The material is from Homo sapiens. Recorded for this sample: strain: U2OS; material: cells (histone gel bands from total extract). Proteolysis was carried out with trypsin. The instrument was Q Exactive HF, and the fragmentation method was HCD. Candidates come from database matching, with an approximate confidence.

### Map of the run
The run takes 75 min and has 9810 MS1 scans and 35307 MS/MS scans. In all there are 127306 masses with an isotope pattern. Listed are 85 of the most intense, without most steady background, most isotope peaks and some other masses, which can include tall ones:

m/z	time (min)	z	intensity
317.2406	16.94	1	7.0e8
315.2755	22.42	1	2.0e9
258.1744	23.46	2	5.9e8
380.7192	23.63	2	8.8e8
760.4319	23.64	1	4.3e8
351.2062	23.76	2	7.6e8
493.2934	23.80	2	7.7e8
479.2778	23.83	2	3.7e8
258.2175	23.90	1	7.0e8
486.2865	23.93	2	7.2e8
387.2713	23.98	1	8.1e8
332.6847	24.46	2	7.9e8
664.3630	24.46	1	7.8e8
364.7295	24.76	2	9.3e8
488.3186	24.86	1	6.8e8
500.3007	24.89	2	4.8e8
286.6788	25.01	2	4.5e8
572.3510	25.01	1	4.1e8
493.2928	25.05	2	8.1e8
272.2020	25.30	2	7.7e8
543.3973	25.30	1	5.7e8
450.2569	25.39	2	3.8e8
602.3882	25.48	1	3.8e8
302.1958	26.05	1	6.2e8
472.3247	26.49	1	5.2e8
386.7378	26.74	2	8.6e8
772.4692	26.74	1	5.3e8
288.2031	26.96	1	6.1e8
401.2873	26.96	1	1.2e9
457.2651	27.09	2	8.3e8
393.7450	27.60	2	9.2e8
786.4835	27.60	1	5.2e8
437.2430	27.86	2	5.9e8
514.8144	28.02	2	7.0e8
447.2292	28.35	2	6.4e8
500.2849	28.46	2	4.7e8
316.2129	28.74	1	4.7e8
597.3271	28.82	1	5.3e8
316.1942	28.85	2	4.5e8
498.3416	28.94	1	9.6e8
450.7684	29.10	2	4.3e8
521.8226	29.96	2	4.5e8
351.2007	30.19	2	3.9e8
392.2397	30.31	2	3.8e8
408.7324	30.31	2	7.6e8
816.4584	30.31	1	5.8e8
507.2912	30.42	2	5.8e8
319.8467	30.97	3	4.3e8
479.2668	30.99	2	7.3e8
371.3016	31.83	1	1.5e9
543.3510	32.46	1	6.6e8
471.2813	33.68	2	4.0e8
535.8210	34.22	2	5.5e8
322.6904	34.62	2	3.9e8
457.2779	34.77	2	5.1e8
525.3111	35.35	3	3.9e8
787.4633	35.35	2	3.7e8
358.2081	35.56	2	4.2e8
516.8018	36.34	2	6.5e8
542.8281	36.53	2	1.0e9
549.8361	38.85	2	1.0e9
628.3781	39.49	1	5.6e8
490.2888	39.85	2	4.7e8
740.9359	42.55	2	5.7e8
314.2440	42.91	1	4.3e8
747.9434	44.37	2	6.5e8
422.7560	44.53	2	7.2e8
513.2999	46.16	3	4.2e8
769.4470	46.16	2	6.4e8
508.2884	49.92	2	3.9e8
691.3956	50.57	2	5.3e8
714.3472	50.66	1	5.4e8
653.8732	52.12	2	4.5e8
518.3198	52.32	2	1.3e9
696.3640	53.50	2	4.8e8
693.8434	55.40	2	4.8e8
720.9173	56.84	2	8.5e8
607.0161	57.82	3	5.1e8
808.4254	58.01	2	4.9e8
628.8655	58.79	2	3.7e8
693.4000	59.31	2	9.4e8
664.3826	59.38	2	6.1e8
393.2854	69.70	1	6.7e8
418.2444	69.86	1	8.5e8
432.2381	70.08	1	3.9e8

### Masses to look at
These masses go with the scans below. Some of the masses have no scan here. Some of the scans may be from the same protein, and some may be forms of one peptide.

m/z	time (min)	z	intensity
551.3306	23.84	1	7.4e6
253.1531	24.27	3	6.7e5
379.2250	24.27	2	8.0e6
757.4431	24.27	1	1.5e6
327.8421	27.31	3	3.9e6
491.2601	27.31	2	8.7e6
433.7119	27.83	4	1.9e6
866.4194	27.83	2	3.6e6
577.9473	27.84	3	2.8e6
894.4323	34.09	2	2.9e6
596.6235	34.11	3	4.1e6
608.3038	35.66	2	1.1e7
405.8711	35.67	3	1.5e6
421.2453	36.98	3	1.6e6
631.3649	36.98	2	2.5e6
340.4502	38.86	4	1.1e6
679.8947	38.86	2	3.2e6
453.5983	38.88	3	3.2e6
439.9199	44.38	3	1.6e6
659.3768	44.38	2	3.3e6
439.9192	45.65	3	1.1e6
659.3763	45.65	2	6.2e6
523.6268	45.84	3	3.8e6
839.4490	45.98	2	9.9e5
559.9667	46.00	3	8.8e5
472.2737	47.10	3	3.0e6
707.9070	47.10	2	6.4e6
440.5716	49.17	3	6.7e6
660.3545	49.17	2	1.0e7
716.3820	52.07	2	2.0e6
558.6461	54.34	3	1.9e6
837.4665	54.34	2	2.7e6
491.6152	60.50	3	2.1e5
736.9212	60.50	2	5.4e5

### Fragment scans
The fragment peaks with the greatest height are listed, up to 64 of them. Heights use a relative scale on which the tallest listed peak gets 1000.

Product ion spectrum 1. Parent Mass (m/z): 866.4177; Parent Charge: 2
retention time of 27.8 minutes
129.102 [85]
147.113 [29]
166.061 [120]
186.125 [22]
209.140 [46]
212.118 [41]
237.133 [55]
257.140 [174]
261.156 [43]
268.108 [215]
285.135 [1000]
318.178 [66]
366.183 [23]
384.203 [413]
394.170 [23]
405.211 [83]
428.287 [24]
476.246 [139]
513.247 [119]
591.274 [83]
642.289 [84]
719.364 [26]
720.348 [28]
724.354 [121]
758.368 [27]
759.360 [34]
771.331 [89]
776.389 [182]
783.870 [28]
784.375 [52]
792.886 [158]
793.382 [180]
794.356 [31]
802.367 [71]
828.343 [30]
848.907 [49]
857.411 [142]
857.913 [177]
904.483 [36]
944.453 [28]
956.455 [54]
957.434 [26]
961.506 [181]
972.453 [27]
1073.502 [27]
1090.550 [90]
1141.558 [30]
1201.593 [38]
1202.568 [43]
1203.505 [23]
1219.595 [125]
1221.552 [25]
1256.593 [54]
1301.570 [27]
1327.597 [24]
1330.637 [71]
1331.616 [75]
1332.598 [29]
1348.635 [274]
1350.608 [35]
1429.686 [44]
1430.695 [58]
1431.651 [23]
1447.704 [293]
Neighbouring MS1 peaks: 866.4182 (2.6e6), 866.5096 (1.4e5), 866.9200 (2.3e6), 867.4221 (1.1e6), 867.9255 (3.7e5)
Assignment: FHVEEEGKGKDASGNK
Assignment confidence: firm
Protein: Phosphoglycerate kinase 1 (PGK1, P00558)
Ions assigned:
* 129.102 = y1-H2O
* 147.113 = y1
* 186.125 = int GK
* 209.140 = int HV-CO
* 237.133 = int HV
* 257.140 = a2
* 261.156 = y2
* 285.135 = b2
* 318.178 = y3
* 384.203 = b3
* 405.211 = y4
* 476.246 = y5
* 513.247 = b4
* 591.274 = y6
* 642.289 = b5
* 719.364 = y7
* 724.354 = y14++
* 759.360 = y8-NH3
* 771.331 = b6
* 776.389 = y8
* 792.886 = y15++
* 793.382 = y15++ isotope
* 857.411 = prec-H2O++
* 857.913 = prec-NH3++
* 904.483 = y9
* 956.455 = b8
* 961.506 = y10
* 1090.550 = y11
* 1141.558 = b10
* 1201.593 = y12-H2O
* 1202.568 = y12-NH3
* 1219.595 = y12
* 1256.593 = b11
* 1331.616 = y13-NH3
* 1348.635 = y13
* 1429.686 = y14-H2O
* 1430.695 = y14-H2O isotope
* 1447.704 = y14

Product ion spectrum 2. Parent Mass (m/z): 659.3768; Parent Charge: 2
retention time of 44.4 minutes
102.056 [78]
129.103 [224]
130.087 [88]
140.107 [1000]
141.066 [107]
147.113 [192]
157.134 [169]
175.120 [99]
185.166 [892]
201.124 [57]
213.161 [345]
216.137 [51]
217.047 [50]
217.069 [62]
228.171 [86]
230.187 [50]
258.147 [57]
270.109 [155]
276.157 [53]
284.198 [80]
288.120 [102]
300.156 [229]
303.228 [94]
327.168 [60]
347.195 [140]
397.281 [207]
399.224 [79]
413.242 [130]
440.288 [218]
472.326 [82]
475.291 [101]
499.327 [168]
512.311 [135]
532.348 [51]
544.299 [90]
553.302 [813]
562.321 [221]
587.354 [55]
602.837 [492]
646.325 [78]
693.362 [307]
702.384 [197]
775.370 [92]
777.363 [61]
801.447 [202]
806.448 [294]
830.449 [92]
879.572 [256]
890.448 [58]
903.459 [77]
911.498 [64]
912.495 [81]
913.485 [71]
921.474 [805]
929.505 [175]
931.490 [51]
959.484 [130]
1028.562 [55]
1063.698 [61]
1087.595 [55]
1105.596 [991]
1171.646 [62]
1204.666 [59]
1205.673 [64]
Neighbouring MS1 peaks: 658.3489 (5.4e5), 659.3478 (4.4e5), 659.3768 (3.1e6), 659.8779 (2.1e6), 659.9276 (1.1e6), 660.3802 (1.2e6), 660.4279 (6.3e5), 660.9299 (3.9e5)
Assignment: IVK(prop)DLMSKAEK
Assignment confidence: good
Protein: Phosphoglycerate kinase 1 (PGK1, P00558)
Ions assigned:
* 102.056 = immonium E
* 129.103 = y1-H2O
* 130.087 = y1-NH3
* 147.113 = y1
* 185.166 = a2
* 213.161 = b2
* 216.137 = int SK
* 258.147 = y2-H2O
* 276.157 = y2
* 284.198 = int VK(prop)
* 300.156 = int K(prop)D
* 347.195 = y3
* 397.281 = b3
* 399.224 = int VK(prop)D
* 413.242 = int K(prop)DL
* 475.291 = y4
* 512.311 = b4
* 553.302 = y9++
* 562.321 = y5
* 602.837 = y10++
* 693.362 = y6
* 806.448 = y7
* 903.459 = y8-H2O
* 921.474 = y8
* 1087.595 = y9-H2O
* 1105.596 = y9
* 1171.646 = b10
* 1204.666 = y10
* 1205.673 = y10 isotope

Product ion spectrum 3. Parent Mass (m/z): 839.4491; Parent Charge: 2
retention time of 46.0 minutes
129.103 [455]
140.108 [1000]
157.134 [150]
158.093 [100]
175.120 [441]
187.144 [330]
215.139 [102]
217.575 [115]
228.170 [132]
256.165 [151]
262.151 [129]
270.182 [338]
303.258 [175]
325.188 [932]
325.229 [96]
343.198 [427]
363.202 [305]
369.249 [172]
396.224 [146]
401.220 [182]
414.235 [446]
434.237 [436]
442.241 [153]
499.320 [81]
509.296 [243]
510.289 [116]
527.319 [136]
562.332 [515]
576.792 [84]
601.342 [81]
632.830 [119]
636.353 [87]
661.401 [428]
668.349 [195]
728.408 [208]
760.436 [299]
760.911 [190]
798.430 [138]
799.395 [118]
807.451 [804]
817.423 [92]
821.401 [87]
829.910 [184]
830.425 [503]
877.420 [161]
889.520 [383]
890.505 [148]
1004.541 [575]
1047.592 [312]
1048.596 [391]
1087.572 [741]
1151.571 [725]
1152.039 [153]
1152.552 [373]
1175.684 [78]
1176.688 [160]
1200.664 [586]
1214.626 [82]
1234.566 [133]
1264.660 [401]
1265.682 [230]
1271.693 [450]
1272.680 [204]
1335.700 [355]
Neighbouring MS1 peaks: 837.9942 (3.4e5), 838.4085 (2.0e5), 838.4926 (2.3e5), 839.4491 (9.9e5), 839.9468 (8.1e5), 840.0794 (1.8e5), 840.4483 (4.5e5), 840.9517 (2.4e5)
Assignment: GTK(prop)ALM(ox)DEVVKATSR
Assignment confidence: good
Protein: Phosphoglycerate kinase 1 (PGK1, P00558)
Ions assigned:
* 158.093 = y1-NH3
* 175.120 = y1
* 228.170 = int VK
* 256.165 = int K(prop)A
* 262.151 = y2
* 325.188 = b3-H2O
* 343.198 = b3
* 363.202 = y3
* 369.249 = int K(prop)AL
* 396.224 = b4-H2O
* 414.235 = b4
* 434.237 = y4
* 510.289 = b5-NH3
* 527.319 = b5
* 562.332 = y5
* 632.830 = y11++
* 636.353 = y12-CH4SO++
* 661.401 = y6
* 668.349 = y12++
* 807.451 = prec-CH4SO++
* 889.520 = y8
* 1004.541 = y9
* 1087.572 = y10-CH4SO
* 1151.571 = y10
* 1200.664 = y11-CH4SO
* 1264.660 = y11
* 1271.693 = y12-CH4SO
* 1335.700 = y12

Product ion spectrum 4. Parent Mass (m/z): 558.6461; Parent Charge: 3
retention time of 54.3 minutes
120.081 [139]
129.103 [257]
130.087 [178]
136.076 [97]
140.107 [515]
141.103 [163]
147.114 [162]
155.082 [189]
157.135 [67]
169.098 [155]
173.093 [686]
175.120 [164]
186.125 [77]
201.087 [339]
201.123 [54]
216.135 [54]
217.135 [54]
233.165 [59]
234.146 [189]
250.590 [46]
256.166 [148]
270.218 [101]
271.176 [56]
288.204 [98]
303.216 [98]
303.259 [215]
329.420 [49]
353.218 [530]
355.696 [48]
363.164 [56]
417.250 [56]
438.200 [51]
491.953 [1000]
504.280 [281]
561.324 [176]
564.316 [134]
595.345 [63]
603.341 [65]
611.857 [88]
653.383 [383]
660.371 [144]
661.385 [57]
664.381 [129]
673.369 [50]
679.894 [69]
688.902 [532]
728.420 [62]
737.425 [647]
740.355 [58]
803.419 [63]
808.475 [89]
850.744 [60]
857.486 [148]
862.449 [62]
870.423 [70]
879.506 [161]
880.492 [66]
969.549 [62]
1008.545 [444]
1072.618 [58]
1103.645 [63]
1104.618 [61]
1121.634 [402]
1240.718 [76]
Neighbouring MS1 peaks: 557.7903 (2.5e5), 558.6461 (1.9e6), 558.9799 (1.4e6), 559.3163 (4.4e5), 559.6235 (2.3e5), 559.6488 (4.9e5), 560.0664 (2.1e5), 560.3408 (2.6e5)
Assignment: AEPAK(prop)IEAFRASLSK
Assignment confidence: good
Protein: Phosphoglycerate kinase 1 (PGK1, P00558)
Ions assigned:
* 120.081 = immonium F
* 129.103 = y1-H2O
* 130.087 = y1-NH3
* 141.103 = int PA-CO
* 147.114 = y1
* 169.098 = int PA
* 173.093 = a2
* 201.087 = b2
* 201.123 = int SL
* 216.135 = y2-H2O
* 234.146 = y2
* 256.166 = int AK(prop)
* 353.218 = int PAK(prop)
* 491.953 = y13+++
* 561.324 = y10++
* 595.345 = int PAK(prop)IE
* 653.383 = y11++
* 679.894 = y12-H2O++
* 688.902 = y12++
* 728.420 = y13-H2O++
* 737.425 = y13++
* 808.475 = y7
* 879.506 = y8
* 1008.545 = y9
* 1104.618 = y10-NH3
* 1121.634 = y10

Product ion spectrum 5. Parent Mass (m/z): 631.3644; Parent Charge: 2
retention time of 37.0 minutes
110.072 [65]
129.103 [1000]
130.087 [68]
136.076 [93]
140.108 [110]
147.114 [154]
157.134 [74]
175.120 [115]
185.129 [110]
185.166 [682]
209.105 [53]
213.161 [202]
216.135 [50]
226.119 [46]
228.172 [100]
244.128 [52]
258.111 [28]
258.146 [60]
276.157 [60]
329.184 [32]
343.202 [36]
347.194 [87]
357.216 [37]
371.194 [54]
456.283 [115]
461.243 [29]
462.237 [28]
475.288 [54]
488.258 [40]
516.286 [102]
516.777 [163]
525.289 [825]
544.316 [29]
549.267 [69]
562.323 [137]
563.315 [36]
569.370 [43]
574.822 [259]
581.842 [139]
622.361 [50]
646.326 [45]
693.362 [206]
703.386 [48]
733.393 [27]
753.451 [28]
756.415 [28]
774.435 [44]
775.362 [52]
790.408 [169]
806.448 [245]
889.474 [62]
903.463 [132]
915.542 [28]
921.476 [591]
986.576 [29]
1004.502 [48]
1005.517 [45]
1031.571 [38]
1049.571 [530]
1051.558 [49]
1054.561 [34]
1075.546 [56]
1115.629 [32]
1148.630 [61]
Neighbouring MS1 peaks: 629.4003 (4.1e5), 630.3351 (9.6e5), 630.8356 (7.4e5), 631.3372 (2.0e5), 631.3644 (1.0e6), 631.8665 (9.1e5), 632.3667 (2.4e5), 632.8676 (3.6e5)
Relative to scan 2, this peptide measures about 56.02 Da lighter. The peaks in common include that scan's y1, y2, y3, y4, y5, y6, y7 and y8. Moved by the same mass, divided by the ion's charge: scan 2's b4 to 456.283, y9 to 1049.571, y9++ to 525.289, y10 to 1148.630, y10++ to 574.822.
Assignment: IVKDLMSKAEK
Assignment confidence: firm
Protein: Phosphoglycerate kinase 1 (PGK1, P00558)
Ions assigned:
* 129.103 = y1-H2O
* 130.087 = y1-NH3
* 147.114 = y1
* 185.166 = a2
* 213.161 = b2
* 216.135 = int SK
* 228.172 = int VK
* 244.128 = int KD
* 258.146 = y2-H2O
* 276.157 = y2
* 329.184 = y3-H2O
* 343.202 = int VKD
* 347.194 = y3
* 357.216 = int KDL
* 456.283 = b4
* 461.243 = y8++
* 475.288 = y4
* 488.258 = int KDLM
* 516.286 = y9-H2O++
* 516.777 = y9-NH3++
* 525.289 = y9++
* 544.316 = y5-H2O
* 562.323 = y5
* 569.370 = b5
* 574.822 = y10++
* 622.361 = prec-H2O++
* 693.362 = y6
* 806.448 = y7
* 903.463 = y8-H2O
* 915.542 = b8
* 921.476 = y8
* 986.576 = b9
* 1049.571 = y9
* 1148.630 = y10

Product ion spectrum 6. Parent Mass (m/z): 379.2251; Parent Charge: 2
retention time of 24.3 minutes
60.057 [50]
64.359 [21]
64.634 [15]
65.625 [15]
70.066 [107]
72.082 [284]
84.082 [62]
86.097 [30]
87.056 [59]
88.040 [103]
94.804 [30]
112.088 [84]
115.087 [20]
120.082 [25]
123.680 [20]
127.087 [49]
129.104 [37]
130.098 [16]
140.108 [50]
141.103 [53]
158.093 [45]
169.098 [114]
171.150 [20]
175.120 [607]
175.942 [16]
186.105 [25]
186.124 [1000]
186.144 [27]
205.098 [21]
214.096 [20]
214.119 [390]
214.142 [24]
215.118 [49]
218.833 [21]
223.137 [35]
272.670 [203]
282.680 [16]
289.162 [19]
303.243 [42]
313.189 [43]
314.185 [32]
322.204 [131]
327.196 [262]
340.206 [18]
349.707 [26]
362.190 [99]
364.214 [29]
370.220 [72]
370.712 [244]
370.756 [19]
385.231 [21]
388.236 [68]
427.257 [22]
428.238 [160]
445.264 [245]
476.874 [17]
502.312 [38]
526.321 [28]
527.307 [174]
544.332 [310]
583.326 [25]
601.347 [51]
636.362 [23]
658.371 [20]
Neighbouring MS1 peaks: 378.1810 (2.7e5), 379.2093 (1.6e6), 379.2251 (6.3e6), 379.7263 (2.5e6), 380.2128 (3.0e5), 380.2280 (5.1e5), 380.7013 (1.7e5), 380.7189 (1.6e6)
Assignment: NVVGGRR
Assignment confidence: good
Protein: 14-3-3 protein theta (YWHAQ, P27348)
Ions assigned:
* 72.082 = immonium V
* 87.056 = a1
* 112.088 = immonium R-NH3
* 158.093 = y1-NH3
* 175.120 = y1
* 186.124 = a2
* 214.119 = b2
* 223.137 = y4++
* 272.670 = y5++
* 313.189 = b3
* 322.204 = y6++
* 370.220 = prec-H2O++
* 370.712 = prec-NH3++
* 428.238 = y4-NH3
* 445.264 = y4
* 527.307 = y5-NH3
* 544.332 = y5
* 583.326 = b6

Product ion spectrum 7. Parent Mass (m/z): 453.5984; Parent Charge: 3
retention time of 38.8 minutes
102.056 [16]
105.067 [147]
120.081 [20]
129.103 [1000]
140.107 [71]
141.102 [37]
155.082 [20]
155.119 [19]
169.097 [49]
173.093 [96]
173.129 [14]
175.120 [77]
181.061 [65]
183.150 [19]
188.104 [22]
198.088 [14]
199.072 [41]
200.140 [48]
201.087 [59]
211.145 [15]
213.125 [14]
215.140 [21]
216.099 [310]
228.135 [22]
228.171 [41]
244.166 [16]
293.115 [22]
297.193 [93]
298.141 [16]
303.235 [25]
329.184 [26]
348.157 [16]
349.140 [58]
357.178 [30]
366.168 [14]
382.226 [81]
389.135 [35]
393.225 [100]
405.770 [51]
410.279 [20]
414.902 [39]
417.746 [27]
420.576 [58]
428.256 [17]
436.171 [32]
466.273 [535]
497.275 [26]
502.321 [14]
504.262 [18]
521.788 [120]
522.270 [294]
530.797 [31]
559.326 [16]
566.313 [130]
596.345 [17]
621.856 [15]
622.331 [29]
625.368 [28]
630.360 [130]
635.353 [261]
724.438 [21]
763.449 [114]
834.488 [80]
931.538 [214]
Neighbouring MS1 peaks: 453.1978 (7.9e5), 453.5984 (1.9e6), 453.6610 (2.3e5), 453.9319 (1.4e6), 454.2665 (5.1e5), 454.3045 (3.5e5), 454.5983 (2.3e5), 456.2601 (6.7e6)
Assignment: VKAEPAKIEAFR
Assignment confidence: firm
Protein: Phosphoglycerate kinase 1 (PGK1, P00558)
Ions assigned:
* 102.056 = immonium E
* 120.081 = immonium F
* 141.102 = b3-H2O++
* 169.097 = int PA
* 173.093 = int AE-CO
* 175.120 = y1
* 200.140 = int KA
* 201.087 = int AE
* 211.145 = b2-NH3
* 228.171 = b2
* 297.193 = int PAK
* 298.141 = int AEP
* 329.184 = int KAE
* 348.157 = int EAF
* 382.226 = y6++
* 393.225 = y3
* 410.279 = int PAKI
* 417.746 = y7++
* 420.576 = y11+++
* 428.256 = b4
* 466.273 = y8++
* 504.262 = y4-H2O
* 521.788 = y9-H2O++
* 522.270 = y4
* 530.797 = y9++
* 566.313 = y10++
* 596.345 = b6
* 630.360 = y11++
* 635.353 = y5
* 724.438 = b7
* 763.449 = y6
* 834.488 = y7
* 931.538 = y8

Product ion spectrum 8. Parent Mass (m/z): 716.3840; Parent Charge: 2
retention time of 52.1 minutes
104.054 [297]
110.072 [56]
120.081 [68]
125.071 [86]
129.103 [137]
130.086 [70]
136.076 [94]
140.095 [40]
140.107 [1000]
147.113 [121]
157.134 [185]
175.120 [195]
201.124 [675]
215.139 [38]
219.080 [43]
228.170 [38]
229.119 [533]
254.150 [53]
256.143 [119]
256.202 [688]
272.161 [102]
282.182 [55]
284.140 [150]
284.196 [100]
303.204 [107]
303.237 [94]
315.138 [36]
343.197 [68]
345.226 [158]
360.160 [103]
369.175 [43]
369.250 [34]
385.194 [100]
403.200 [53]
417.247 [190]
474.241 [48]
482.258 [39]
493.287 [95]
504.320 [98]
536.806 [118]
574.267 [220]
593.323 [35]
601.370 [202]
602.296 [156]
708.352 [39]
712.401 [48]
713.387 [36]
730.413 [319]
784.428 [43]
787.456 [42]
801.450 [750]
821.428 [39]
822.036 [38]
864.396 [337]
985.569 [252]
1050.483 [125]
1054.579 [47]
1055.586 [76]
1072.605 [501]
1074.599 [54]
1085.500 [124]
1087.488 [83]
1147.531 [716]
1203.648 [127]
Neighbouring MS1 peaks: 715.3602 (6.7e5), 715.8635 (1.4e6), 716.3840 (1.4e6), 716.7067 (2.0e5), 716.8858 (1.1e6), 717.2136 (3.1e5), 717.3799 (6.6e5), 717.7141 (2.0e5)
Assignment: DLMSK(prop)AEK(prop)NGVK
Assignment confidence: good
Protein: Phosphoglycerate kinase 1 (PGK1, P00558)
Ions assigned:
* 104.054 = immonium M
* 129.103 = y1-H2O
* 130.086 = y1-NH3
* 147.113 = y1
* 201.124 = a2
* 219.080 = int MS
* 228.170 = y2-H2O
* 229.119 = b2
* 254.150 = int SK(prop)-H2O
* 272.161 = int SK(prop)
* 303.204 = y3
* 343.197 = int SK(prop)A
* 360.160 = b3
* 385.194 = int MSK(prop)-H2O
* 403.200 = int MSK(prop)
* 417.247 = y4
* 474.241 = int MSK(prop)A
* 493.287 = y8++
* 536.806 = y9++
* 593.323 = y10-H2O++
* 601.370 = y5
* 712.401 = y6-H2O
* 713.387 = y6-NH3
* 730.413 = y6
* 784.428 = y7-NH3
* 801.450 = y7
* 985.569 = y8
* 1055.586 = y9-NH3
* 1072.605 = y9
* 1203.648 = y10

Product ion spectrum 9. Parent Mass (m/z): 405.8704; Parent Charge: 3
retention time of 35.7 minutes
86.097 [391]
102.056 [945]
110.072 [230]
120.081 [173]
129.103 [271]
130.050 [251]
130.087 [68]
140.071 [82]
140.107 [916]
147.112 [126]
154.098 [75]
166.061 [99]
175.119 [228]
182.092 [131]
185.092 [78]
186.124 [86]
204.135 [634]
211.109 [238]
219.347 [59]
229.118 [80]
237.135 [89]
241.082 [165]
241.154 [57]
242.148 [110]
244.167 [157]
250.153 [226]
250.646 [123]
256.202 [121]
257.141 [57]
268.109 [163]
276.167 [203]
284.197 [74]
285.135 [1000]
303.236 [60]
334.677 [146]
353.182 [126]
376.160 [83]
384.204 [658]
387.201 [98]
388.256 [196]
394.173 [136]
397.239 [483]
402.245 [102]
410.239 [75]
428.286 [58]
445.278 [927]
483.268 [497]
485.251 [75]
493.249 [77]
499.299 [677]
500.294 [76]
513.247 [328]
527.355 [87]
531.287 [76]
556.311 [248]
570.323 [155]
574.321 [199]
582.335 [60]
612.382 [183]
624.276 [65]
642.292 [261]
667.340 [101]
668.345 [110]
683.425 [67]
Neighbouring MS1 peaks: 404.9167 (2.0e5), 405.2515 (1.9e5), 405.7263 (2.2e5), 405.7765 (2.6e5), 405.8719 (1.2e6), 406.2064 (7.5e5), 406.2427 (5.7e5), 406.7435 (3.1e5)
Compared with scan 1, the neutral mass is about 516.23 Da lighter. Shared peaks include that scan's b2, b3, b4, b5 and y1. Shifted by that mass: scan 1's y9 to 388.256 (y3 here), y10 to 445.278 (y4 here), y11 to 574.321 (y5 here).
Assignment: FHVEEEGK(prop)GK
Assignment confidence: good
Protein: Phosphoglycerate kinase 1 (PGK1, P00558)
Ions assigned:
* 102.056 = immonium E
* 110.072 = immonium H
* 120.081 = immonium F
* 129.103 = y1-H2O
* 130.087 = y1-NH3
* 147.112 = y1
* 186.124 = y2-H2O
* 204.135 = y2
* 257.141 = a2
* 285.135 = b2
* 384.204 = b3
* 388.256 = y3
* 445.278 = y4
* 485.251 = a4
* 513.247 = b4
* 556.311 = y5-H2O
* 574.321 = y5
* 624.276 = b5-H2O
* 642.292 = b5

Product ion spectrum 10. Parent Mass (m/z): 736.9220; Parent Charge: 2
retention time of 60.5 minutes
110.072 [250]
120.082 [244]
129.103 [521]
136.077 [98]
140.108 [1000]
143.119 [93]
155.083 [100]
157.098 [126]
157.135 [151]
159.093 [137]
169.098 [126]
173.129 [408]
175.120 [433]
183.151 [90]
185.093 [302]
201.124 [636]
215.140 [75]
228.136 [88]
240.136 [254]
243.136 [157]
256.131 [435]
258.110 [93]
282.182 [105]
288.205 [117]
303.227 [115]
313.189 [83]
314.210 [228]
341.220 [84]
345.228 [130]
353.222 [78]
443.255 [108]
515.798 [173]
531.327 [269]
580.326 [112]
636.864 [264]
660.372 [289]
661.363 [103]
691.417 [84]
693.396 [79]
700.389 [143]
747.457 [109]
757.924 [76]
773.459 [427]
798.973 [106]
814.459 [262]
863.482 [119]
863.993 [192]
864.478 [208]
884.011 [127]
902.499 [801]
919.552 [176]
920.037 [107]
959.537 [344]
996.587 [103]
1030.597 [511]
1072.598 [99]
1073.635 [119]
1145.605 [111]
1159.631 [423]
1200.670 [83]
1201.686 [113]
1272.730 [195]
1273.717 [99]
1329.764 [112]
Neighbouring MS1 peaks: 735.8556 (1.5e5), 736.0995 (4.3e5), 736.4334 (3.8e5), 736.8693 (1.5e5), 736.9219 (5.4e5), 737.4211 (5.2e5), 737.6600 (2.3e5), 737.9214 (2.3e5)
Assignment: SLLEKELESVGIR
Assignment confidence: firm
Protein: Developmentally-regulated GTP-binding protein 2 (DRG2, P55039)
Ions assigned:
* 129.103 = int VG-CO
* 157.098 = int VG
* 173.129 = a2
* 175.120 = y1
* 201.124 = b2
* 215.140 = int LE-CO
* 243.136 = int LE
* 288.205 = y2
* 314.210 = b3
* 345.228 = y3
* 443.255 = b4
* 515.798 = y9++
* 531.327 = y5
* 580.326 = y10++
* 636.864 = y11++
* 660.372 = y6
* 693.396 = y12++
* 700.389 = b6
* 773.459 = y7
* 902.499 = y8
* 1030.597 = y9
* 1159.631 = y10
* 1272.730 = y11

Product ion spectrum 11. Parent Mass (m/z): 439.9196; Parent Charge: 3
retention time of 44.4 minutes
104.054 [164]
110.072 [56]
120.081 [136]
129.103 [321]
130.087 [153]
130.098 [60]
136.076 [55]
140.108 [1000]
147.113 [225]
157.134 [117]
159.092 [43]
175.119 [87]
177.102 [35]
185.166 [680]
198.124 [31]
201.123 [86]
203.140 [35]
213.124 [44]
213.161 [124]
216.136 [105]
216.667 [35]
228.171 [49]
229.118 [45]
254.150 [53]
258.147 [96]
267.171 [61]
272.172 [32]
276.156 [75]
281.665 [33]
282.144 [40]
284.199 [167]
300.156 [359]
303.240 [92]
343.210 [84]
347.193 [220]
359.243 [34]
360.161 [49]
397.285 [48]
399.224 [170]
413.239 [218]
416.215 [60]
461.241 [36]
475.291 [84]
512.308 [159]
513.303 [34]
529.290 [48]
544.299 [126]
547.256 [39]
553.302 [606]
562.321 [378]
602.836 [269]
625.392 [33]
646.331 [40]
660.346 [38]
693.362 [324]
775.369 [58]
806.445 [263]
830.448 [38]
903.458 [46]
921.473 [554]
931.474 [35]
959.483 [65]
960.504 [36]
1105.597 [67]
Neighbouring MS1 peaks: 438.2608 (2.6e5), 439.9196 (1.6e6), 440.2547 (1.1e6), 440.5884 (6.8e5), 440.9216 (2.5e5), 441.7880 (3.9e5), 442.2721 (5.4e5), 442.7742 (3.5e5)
Same neutral mass as scan 2, in a different charge state and at about the same time. Shared peaks include scan 2's y4, y5, y6, y7, y8, y9, y9++ and y10++.
Assignment: IVK(prop)DLMSKAEK
Assignment confidence: good
Protein: Phosphoglycerate kinase 1 (PGK1, P00558)
Ions assigned:
* 104.054 = immonium M
* 129.103 = y1-H2O
* 130.087 = y1-NH3
* 147.113 = y1
* 185.166 = a2
* 198.124 = int SK-H2O
* 201.123 = int DL-CO
* 213.161 = b2
* 216.136 = int SK
* 229.118 = int DL
* 258.147 = y2-H2O
* 276.156 = y2
* 281.665 = y5++
* 284.199 = int VK(prop)
* 300.156 = int K(prop)D
* 347.193 = y3
* 360.161 = int DLM
* 397.285 = b3
* 399.224 = int VK(prop)D
* 413.239 = int K(prop)DL
* 416.215 = int SKAE
* 461.241 = y8++
* 475.291 = y4
* 512.308 = b4
* 553.302 = y9++
* 562.321 = y5
* 602.836 = y10++
* 625.392 = b5
* 693.362 = y6
* 806.445 = y7
* 903.458 = y8-H2O
* 921.473 = y8
* 1105.597 = y9

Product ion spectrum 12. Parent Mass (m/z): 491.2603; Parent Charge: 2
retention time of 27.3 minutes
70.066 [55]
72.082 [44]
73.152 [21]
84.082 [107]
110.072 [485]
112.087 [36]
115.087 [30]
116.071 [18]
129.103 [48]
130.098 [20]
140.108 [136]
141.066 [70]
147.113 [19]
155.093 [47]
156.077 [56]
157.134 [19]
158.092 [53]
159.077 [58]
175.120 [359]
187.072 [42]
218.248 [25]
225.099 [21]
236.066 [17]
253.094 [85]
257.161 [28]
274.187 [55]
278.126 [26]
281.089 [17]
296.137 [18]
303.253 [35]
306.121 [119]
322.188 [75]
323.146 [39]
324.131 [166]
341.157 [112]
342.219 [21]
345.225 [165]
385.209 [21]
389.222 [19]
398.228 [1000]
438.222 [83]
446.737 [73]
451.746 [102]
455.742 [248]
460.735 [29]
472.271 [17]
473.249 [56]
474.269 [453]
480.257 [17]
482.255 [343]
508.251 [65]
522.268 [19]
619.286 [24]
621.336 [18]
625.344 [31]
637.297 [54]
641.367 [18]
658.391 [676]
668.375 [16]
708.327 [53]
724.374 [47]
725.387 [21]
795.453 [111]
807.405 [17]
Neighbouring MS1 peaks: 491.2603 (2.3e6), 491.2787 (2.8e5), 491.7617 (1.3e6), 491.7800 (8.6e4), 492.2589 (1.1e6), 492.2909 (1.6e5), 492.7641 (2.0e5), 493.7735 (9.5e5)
Assignment: ADHK(prop)EAVR
Assignment confidence: good
Protein: Nucleoporin Nup43 (NUP43, Q8NFH3)
Ions assigned:
* 72.082 = immonium V
* 110.072 = immonium H
* 112.087 = immonium R-NH3
* 158.092 = y1-NH3
* 159.077 = a2
* 175.120 = y1
* 187.072 = b2
* 225.099 = int DH-CO
* 253.094 = int DH
* 257.161 = y2-NH3
* 274.187 = y2
* 296.137 = a3
* 306.121 = b3-H2O
* 322.188 = int HK(prop)
* 324.131 = b3
* 345.225 = y3
* 385.209 = int K(prop)EA
* 389.222 = y6-H2O++
* 398.228 = y6++
* 446.737 = y7-H2O++
* 455.742 = y7++
* 474.269 = y4
* 480.257 = a4
* 482.255 = prec-H2O++
* 508.251 = b4
* 522.268 = int HK(prop)EA
* 619.286 = b5-H2O
* 637.297 = b5
* 641.367 = y5-NH3
* 658.391 = y5
* 708.327 = b6
* 795.453 = y6
* 807.405 = b7

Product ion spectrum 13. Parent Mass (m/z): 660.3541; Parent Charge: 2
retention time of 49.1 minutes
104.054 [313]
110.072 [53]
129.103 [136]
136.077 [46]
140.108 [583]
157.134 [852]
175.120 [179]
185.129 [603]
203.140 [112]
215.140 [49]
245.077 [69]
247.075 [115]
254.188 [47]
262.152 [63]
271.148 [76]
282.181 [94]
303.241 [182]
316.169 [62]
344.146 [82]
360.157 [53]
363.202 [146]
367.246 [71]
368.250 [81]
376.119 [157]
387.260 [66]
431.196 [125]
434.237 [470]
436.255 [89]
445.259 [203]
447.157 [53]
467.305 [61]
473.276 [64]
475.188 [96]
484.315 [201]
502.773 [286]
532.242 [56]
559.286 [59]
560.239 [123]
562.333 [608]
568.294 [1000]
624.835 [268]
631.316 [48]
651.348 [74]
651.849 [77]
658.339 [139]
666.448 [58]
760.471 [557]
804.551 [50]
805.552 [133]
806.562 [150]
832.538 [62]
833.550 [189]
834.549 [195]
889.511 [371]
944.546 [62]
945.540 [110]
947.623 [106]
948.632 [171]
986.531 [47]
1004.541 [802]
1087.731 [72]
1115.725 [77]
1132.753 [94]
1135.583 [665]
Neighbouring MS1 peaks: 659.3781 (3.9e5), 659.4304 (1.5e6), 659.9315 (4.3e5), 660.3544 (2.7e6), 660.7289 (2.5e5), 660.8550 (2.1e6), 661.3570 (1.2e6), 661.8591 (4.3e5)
Compared with scan 3, the neutral mass is about 358.19 Da lighter. The peaks in common include that scan's y1, y2, y3, y4, y5, y8 and y9.
Assignment: ALMDEVVKATSR
Assignment confidence: firm
Protein: Phosphoglycerate kinase 1 (PGK1, P00558)
Ions assigned:
* 104.054 = immonium M
* 157.134 = a2
* 175.120 = y1
* 185.129 = b2
* 245.077 = int DE
* 247.075 = int MD
* 262.152 = y2
* 316.169 = b3
* 344.146 = int DEV
* 360.157 = int LMD
* 363.202 = y3
* 376.119 = int MDE
* 431.196 = b4
* 434.237 = y4
* 436.255 = y8-H2O++
* 445.259 = y8++
* 475.188 = int MDEV
* 502.773 = y9++
* 532.242 = a5
* 559.286 = y10-H2O++
* 560.239 = b5
* 562.333 = y5
* 568.294 = y10++
* 624.835 = y11++
* 651.348 = prec-H2O++
* 651.849 = prec-NH3++
* 760.471 = y7
* 889.511 = y8
* 986.531 = y9-H2O
* 1004.541 = y9
* 1135.583 = y10

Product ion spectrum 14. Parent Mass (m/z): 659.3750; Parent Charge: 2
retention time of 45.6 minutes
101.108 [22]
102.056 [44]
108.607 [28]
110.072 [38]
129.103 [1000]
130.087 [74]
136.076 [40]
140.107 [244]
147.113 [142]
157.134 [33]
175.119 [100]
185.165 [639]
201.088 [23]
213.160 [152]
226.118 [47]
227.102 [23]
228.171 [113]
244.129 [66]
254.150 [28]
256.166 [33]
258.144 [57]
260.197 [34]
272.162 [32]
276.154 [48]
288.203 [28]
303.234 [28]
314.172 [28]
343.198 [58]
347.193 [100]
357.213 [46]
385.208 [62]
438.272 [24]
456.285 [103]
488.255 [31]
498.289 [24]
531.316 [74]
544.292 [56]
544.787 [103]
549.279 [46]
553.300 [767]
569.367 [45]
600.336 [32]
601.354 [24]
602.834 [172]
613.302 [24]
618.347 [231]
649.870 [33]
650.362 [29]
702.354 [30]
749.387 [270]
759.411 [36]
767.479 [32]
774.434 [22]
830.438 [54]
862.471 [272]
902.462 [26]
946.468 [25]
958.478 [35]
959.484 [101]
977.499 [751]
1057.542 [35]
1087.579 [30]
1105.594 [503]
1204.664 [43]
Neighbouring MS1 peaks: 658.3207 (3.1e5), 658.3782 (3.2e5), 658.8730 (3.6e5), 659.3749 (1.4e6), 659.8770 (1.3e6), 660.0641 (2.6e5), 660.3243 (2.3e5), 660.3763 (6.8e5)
The same neutral mass as scan 11, at another charge. A modification may sit on another residue here, which would move the fragments between the two sites. Shared peaks include that scan's b2, y1, y2, y3, y9, y9++ and y10++.
Assignment: IVKDLMSK(prop)AEK
Assignment confidence: good
Protein: Phosphoglycerate kinase 1 (PGK1, P00558)
Ions assigned:
* 101.108 = immonium K
* 102.056 = immonium E
* 129.103 = y1-H2O
* 130.087 = y1-NH3
* 147.113 = y1
* 185.165 = a2
* 201.088 = int AE
* 213.160 = b2
* 228.171 = int VK
* 244.129 = int KD
* 254.150 = int SK(prop)-H2O
* 256.166 = int K(prop)A
* 258.144 = y2-H2O
* 272.162 = int SK(prop)
* 276.154 = y2
* 343.198 = int VKD
* 347.193 = y3
* 357.213 = int KDL
* 385.208 = int K(prop)AE
* 438.272 = b4-H2O
* 456.285 = b4
* 488.255 = int KDLM
* 531.316 = y4
* 544.292 = y9-H2O++
* 544.787 = y9-NH3++
* 553.300 = y9++
* 569.367 = b5
* 600.336 = y5-H2O
* 602.834 = y10++
* 618.347 = y5
* 749.387 = y6
* 862.471 = y7
* 959.484 = y8-H2O
* 977.499 = y8
* 1087.579 = y9-H2O
* 1105.594 = y9
* 1204.664 = y10

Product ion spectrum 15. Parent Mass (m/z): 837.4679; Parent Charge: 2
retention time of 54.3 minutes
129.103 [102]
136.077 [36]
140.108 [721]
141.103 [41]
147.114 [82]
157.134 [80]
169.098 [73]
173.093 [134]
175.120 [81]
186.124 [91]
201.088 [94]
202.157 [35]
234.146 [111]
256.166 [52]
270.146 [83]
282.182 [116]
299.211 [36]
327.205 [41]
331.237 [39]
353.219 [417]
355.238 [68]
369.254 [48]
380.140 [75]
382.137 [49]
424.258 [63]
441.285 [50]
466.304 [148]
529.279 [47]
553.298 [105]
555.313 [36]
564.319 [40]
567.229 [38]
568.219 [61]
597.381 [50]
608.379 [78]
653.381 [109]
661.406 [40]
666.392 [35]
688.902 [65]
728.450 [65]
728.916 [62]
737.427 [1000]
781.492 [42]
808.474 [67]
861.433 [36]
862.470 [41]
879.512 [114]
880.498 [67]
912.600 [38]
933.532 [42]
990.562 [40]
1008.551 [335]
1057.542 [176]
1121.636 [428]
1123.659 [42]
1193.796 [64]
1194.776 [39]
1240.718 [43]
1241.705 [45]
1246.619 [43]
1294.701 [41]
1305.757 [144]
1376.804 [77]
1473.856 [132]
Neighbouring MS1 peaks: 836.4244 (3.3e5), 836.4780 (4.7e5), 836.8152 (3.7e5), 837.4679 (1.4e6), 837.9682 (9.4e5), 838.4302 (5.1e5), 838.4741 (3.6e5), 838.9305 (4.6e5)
Same neutral mass as scan 4, in a different charge state and at about the same time. The peaks in common include that scan's y2, y7, y8, y9, y10, y11++, y12++ and y13++.
Assignment: AEPAK(prop)IEAFRASLSK
Assignment confidence: good
Protein: Phosphoglycerate kinase 1 (PGK1, P00558)
Ions assigned:
* 129.103 = y1-H2O
* 141.103 = int PA-CO
* 147.114 = y1
* 169.098 = int PA
* 173.093 = a2
* 201.088 = b2
* 234.146 = y2
* 256.166 = int AK(prop)
* 270.146 = a3
* 353.219 = int PAK(prop)
* 369.254 = int AK(prop)I
* 466.304 = int PAK(prop)I
* 553.298 = b5
* 653.381 = y11++
* 661.406 = y6
* 666.392 = b6
* 688.902 = y12++
* 728.916 = y13-NH3++
* 737.427 = y13++
* 808.474 = y7
* 862.470 = y8-NH3
* 879.512 = y8
* 1008.551 = y9
* 1121.636 = y10
* 1305.757 = y11
* 1376.804 = y12
* 1473.856 = y13

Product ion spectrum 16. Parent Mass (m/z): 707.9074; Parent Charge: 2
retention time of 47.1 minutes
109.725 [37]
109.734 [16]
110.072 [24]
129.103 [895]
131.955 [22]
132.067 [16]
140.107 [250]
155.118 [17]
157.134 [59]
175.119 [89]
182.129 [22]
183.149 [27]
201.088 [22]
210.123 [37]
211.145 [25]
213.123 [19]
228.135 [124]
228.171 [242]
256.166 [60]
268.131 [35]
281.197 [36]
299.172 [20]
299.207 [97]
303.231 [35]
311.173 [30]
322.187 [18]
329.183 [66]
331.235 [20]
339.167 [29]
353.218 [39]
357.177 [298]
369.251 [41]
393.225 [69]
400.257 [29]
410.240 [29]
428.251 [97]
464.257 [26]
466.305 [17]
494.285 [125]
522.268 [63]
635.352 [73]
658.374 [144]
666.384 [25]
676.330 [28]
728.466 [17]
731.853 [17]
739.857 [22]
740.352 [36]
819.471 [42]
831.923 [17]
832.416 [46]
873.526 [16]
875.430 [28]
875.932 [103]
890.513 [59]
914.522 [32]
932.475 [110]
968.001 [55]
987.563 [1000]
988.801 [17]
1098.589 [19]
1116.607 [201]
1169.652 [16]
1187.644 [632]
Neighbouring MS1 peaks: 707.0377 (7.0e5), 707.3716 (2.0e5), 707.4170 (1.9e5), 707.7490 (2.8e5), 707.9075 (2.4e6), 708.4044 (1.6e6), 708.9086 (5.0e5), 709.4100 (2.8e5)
Relative to scan 7, the neutral mass is about 56.03 Da heavier. The peaks in common include scan 7's b2, b4, y1, y3, y4 and y5. Shifted by that mass, divided by the ion's charge: scan 7's y6 to 819.471, y6++ to 410.240, y7 to 890.513, y8 to 987.563, y8++ to 494.285.
Assignment: VKAEPAK(prop)IEAFR
Assignment confidence: good
Protein: Phosphoglycerate kinase 1 (PGK1, P00558)
Ions assigned:
* 175.119 = y1
* 201.088 = int AE
* 211.145 = b2-NH3
* 228.171 = b2
* 256.166 = int AK(prop)
* 281.197 = b3-H2O
* 299.207 = b3
* 311.173 = int KAE-H2O
* 322.187 = y2
* 329.183 = int KAE
* 353.218 = int PAK(prop)
* 369.251 = int AK(prop)I
* 393.225 = y3
* 400.257 = a4
* 410.240 = y6++
* 428.251 = b4
* 466.305 = int PAK(prop)I
* 494.285 = y8++
* 522.268 = y4
* 635.352 = y5
* 658.374 = y11++
* 666.384 = int PAK(prop)IEA
* 819.471 = y6
* 890.513 = y7
* 987.563 = y8
* 1098.589 = y9-H2O
* 1116.607 = y9
* 1187.644 = y10

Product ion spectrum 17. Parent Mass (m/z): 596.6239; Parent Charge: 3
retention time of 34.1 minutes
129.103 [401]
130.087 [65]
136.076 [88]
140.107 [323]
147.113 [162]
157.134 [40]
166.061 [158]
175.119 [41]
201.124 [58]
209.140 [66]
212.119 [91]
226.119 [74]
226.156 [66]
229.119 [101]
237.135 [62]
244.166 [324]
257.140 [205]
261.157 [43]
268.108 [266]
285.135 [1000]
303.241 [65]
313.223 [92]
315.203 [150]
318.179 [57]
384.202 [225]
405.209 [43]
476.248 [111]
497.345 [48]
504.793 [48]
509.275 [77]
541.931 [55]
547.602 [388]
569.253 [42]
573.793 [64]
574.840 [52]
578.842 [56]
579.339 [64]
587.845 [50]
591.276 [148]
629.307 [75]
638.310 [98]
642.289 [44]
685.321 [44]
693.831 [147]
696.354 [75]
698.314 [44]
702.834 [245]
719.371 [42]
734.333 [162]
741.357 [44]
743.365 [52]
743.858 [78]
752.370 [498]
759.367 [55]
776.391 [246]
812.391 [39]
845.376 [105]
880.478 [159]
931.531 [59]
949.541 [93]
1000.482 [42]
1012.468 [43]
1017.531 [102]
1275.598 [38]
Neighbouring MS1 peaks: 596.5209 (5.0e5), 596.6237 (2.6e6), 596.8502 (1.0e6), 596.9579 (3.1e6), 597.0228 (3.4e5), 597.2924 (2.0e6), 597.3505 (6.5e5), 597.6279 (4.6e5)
Relative to scan 1, the neutral mass is about 56.03 Da heavier. The peaks in common include scan 1's y1, y2, y3, y4, y5, y6, y7 and y8. Shifted by that mass, divided by the ion's charge: that scan's b8 to 1012.468, y10 to 1017.531, y14++ to 752.370.
Assignment: FHVEEEGK(prop)GKDASGNK
Assignment confidence: good
Protein: Phosphoglycerate kinase 1 (PGK1, P00558)
Ions assigned:
* 129.103 = y1-H2O
* 130.087 = y1-NH3
* 147.113 = y1
* 201.124 = int VE-CO
* 209.140 = int HV-CO
* 229.119 = int VE
* 237.135 = int HV
* 257.140 = a2
* 261.157 = y2
* 285.135 = b2
* 318.179 = y3
* 384.202 = b3
* 405.209 = y4
* 476.248 = y5
* 509.275 = y10++
* 547.602 = y15+++
* 573.793 = y11++
* 591.276 = y6
* 629.307 = y12-H2O++
* 638.310 = y12++
* 642.289 = b5
* 693.831 = y13-H2O++
* 702.834 = y13++
* 719.371 = y7
* 743.365 = y14-H2O++
* 743.858 = y14-NH3++
* 752.370 = y14++
* 759.367 = y8-NH3
* 776.391 = y8
* 812.391 = y15-NH3++
* 1012.468 = b8
* 1017.531 = y10

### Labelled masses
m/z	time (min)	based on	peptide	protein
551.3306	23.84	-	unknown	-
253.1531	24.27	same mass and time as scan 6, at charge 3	NVVGGRR	YWHAQ
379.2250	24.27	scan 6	NVVGGRR	YWHAQ
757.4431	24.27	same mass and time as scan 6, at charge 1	NVVGGRR	YWHAQ
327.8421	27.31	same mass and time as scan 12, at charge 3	ADHK(prop)EAVR	NUP43
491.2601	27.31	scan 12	ADHK(prop)EAVR	NUP43
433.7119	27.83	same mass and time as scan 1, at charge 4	FHVEEEGKGKDASGNK	PGK1
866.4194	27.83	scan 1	FHVEEEGKGKDASGNK	PGK1
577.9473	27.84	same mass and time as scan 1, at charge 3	FHVEEEGKGKDASGNK	PGK1
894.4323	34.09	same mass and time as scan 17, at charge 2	FHVEEEGK(prop)GKDASGNK	PGK1
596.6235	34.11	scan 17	FHVEEEGK(prop)GKDASGNK	PGK1
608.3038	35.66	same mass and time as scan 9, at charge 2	FHVEEEGK(prop)GK	PGK1
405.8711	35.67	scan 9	FHVEEEGK(prop)GK	PGK1
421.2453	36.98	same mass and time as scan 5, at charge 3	IVKDLMSKAEK	PGK1
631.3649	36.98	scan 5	IVKDLMSKAEK	PGK1
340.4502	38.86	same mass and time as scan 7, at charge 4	VKAEPAKIEAFR	PGK1
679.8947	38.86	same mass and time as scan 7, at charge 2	VKAEPAKIEAFR	PGK1
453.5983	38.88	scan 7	VKAEPAKIEAFR	PGK1
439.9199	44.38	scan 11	IVK(prop)DLMSKAEK	PGK1
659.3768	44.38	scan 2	IVK(prop)DLMSKAEK	PGK1
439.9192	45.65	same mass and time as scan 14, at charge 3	IVKDLMSK(prop)AEK	PGK1
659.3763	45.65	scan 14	IVKDLMSK(prop)AEK	PGK1
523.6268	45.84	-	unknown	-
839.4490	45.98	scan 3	GTK(prop)ALM(ox)DEVVKATSR	PGK1
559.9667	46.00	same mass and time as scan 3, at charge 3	GTK(prop)ALM(ox)DEVVKATSR	PGK1
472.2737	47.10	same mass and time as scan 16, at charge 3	VKAEPAK(prop)IEAFR	PGK1
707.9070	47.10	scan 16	VKAEPAK(prop)IEAFR	PGK1
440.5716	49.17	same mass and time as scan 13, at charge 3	ALMDEVVKATSR	PGK1
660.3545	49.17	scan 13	ALMDEVVKATSR	PGK1
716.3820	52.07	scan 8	DLMSK(prop)AEK(prop)NGVK	PGK1
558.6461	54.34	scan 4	AEPAK(prop)IEAFRASLSK	PGK1
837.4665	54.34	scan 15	AEPAK(prop)IEAFRASLSK	PGK1
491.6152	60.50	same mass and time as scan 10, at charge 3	SLLEKELESVGIR	DRG2
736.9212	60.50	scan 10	SLLEKELESVGIR	DRG2

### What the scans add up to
- Scans 1, 2, 3, 4, 5, 7, 8, 9, 11, 13, 14, 15, 16 and 17: 8 peptides of Phosphoglycerate kinase 1 (PGK1, P00558). These scans cover residues 124-156, 265-279 and 351-365 of its 417 residues.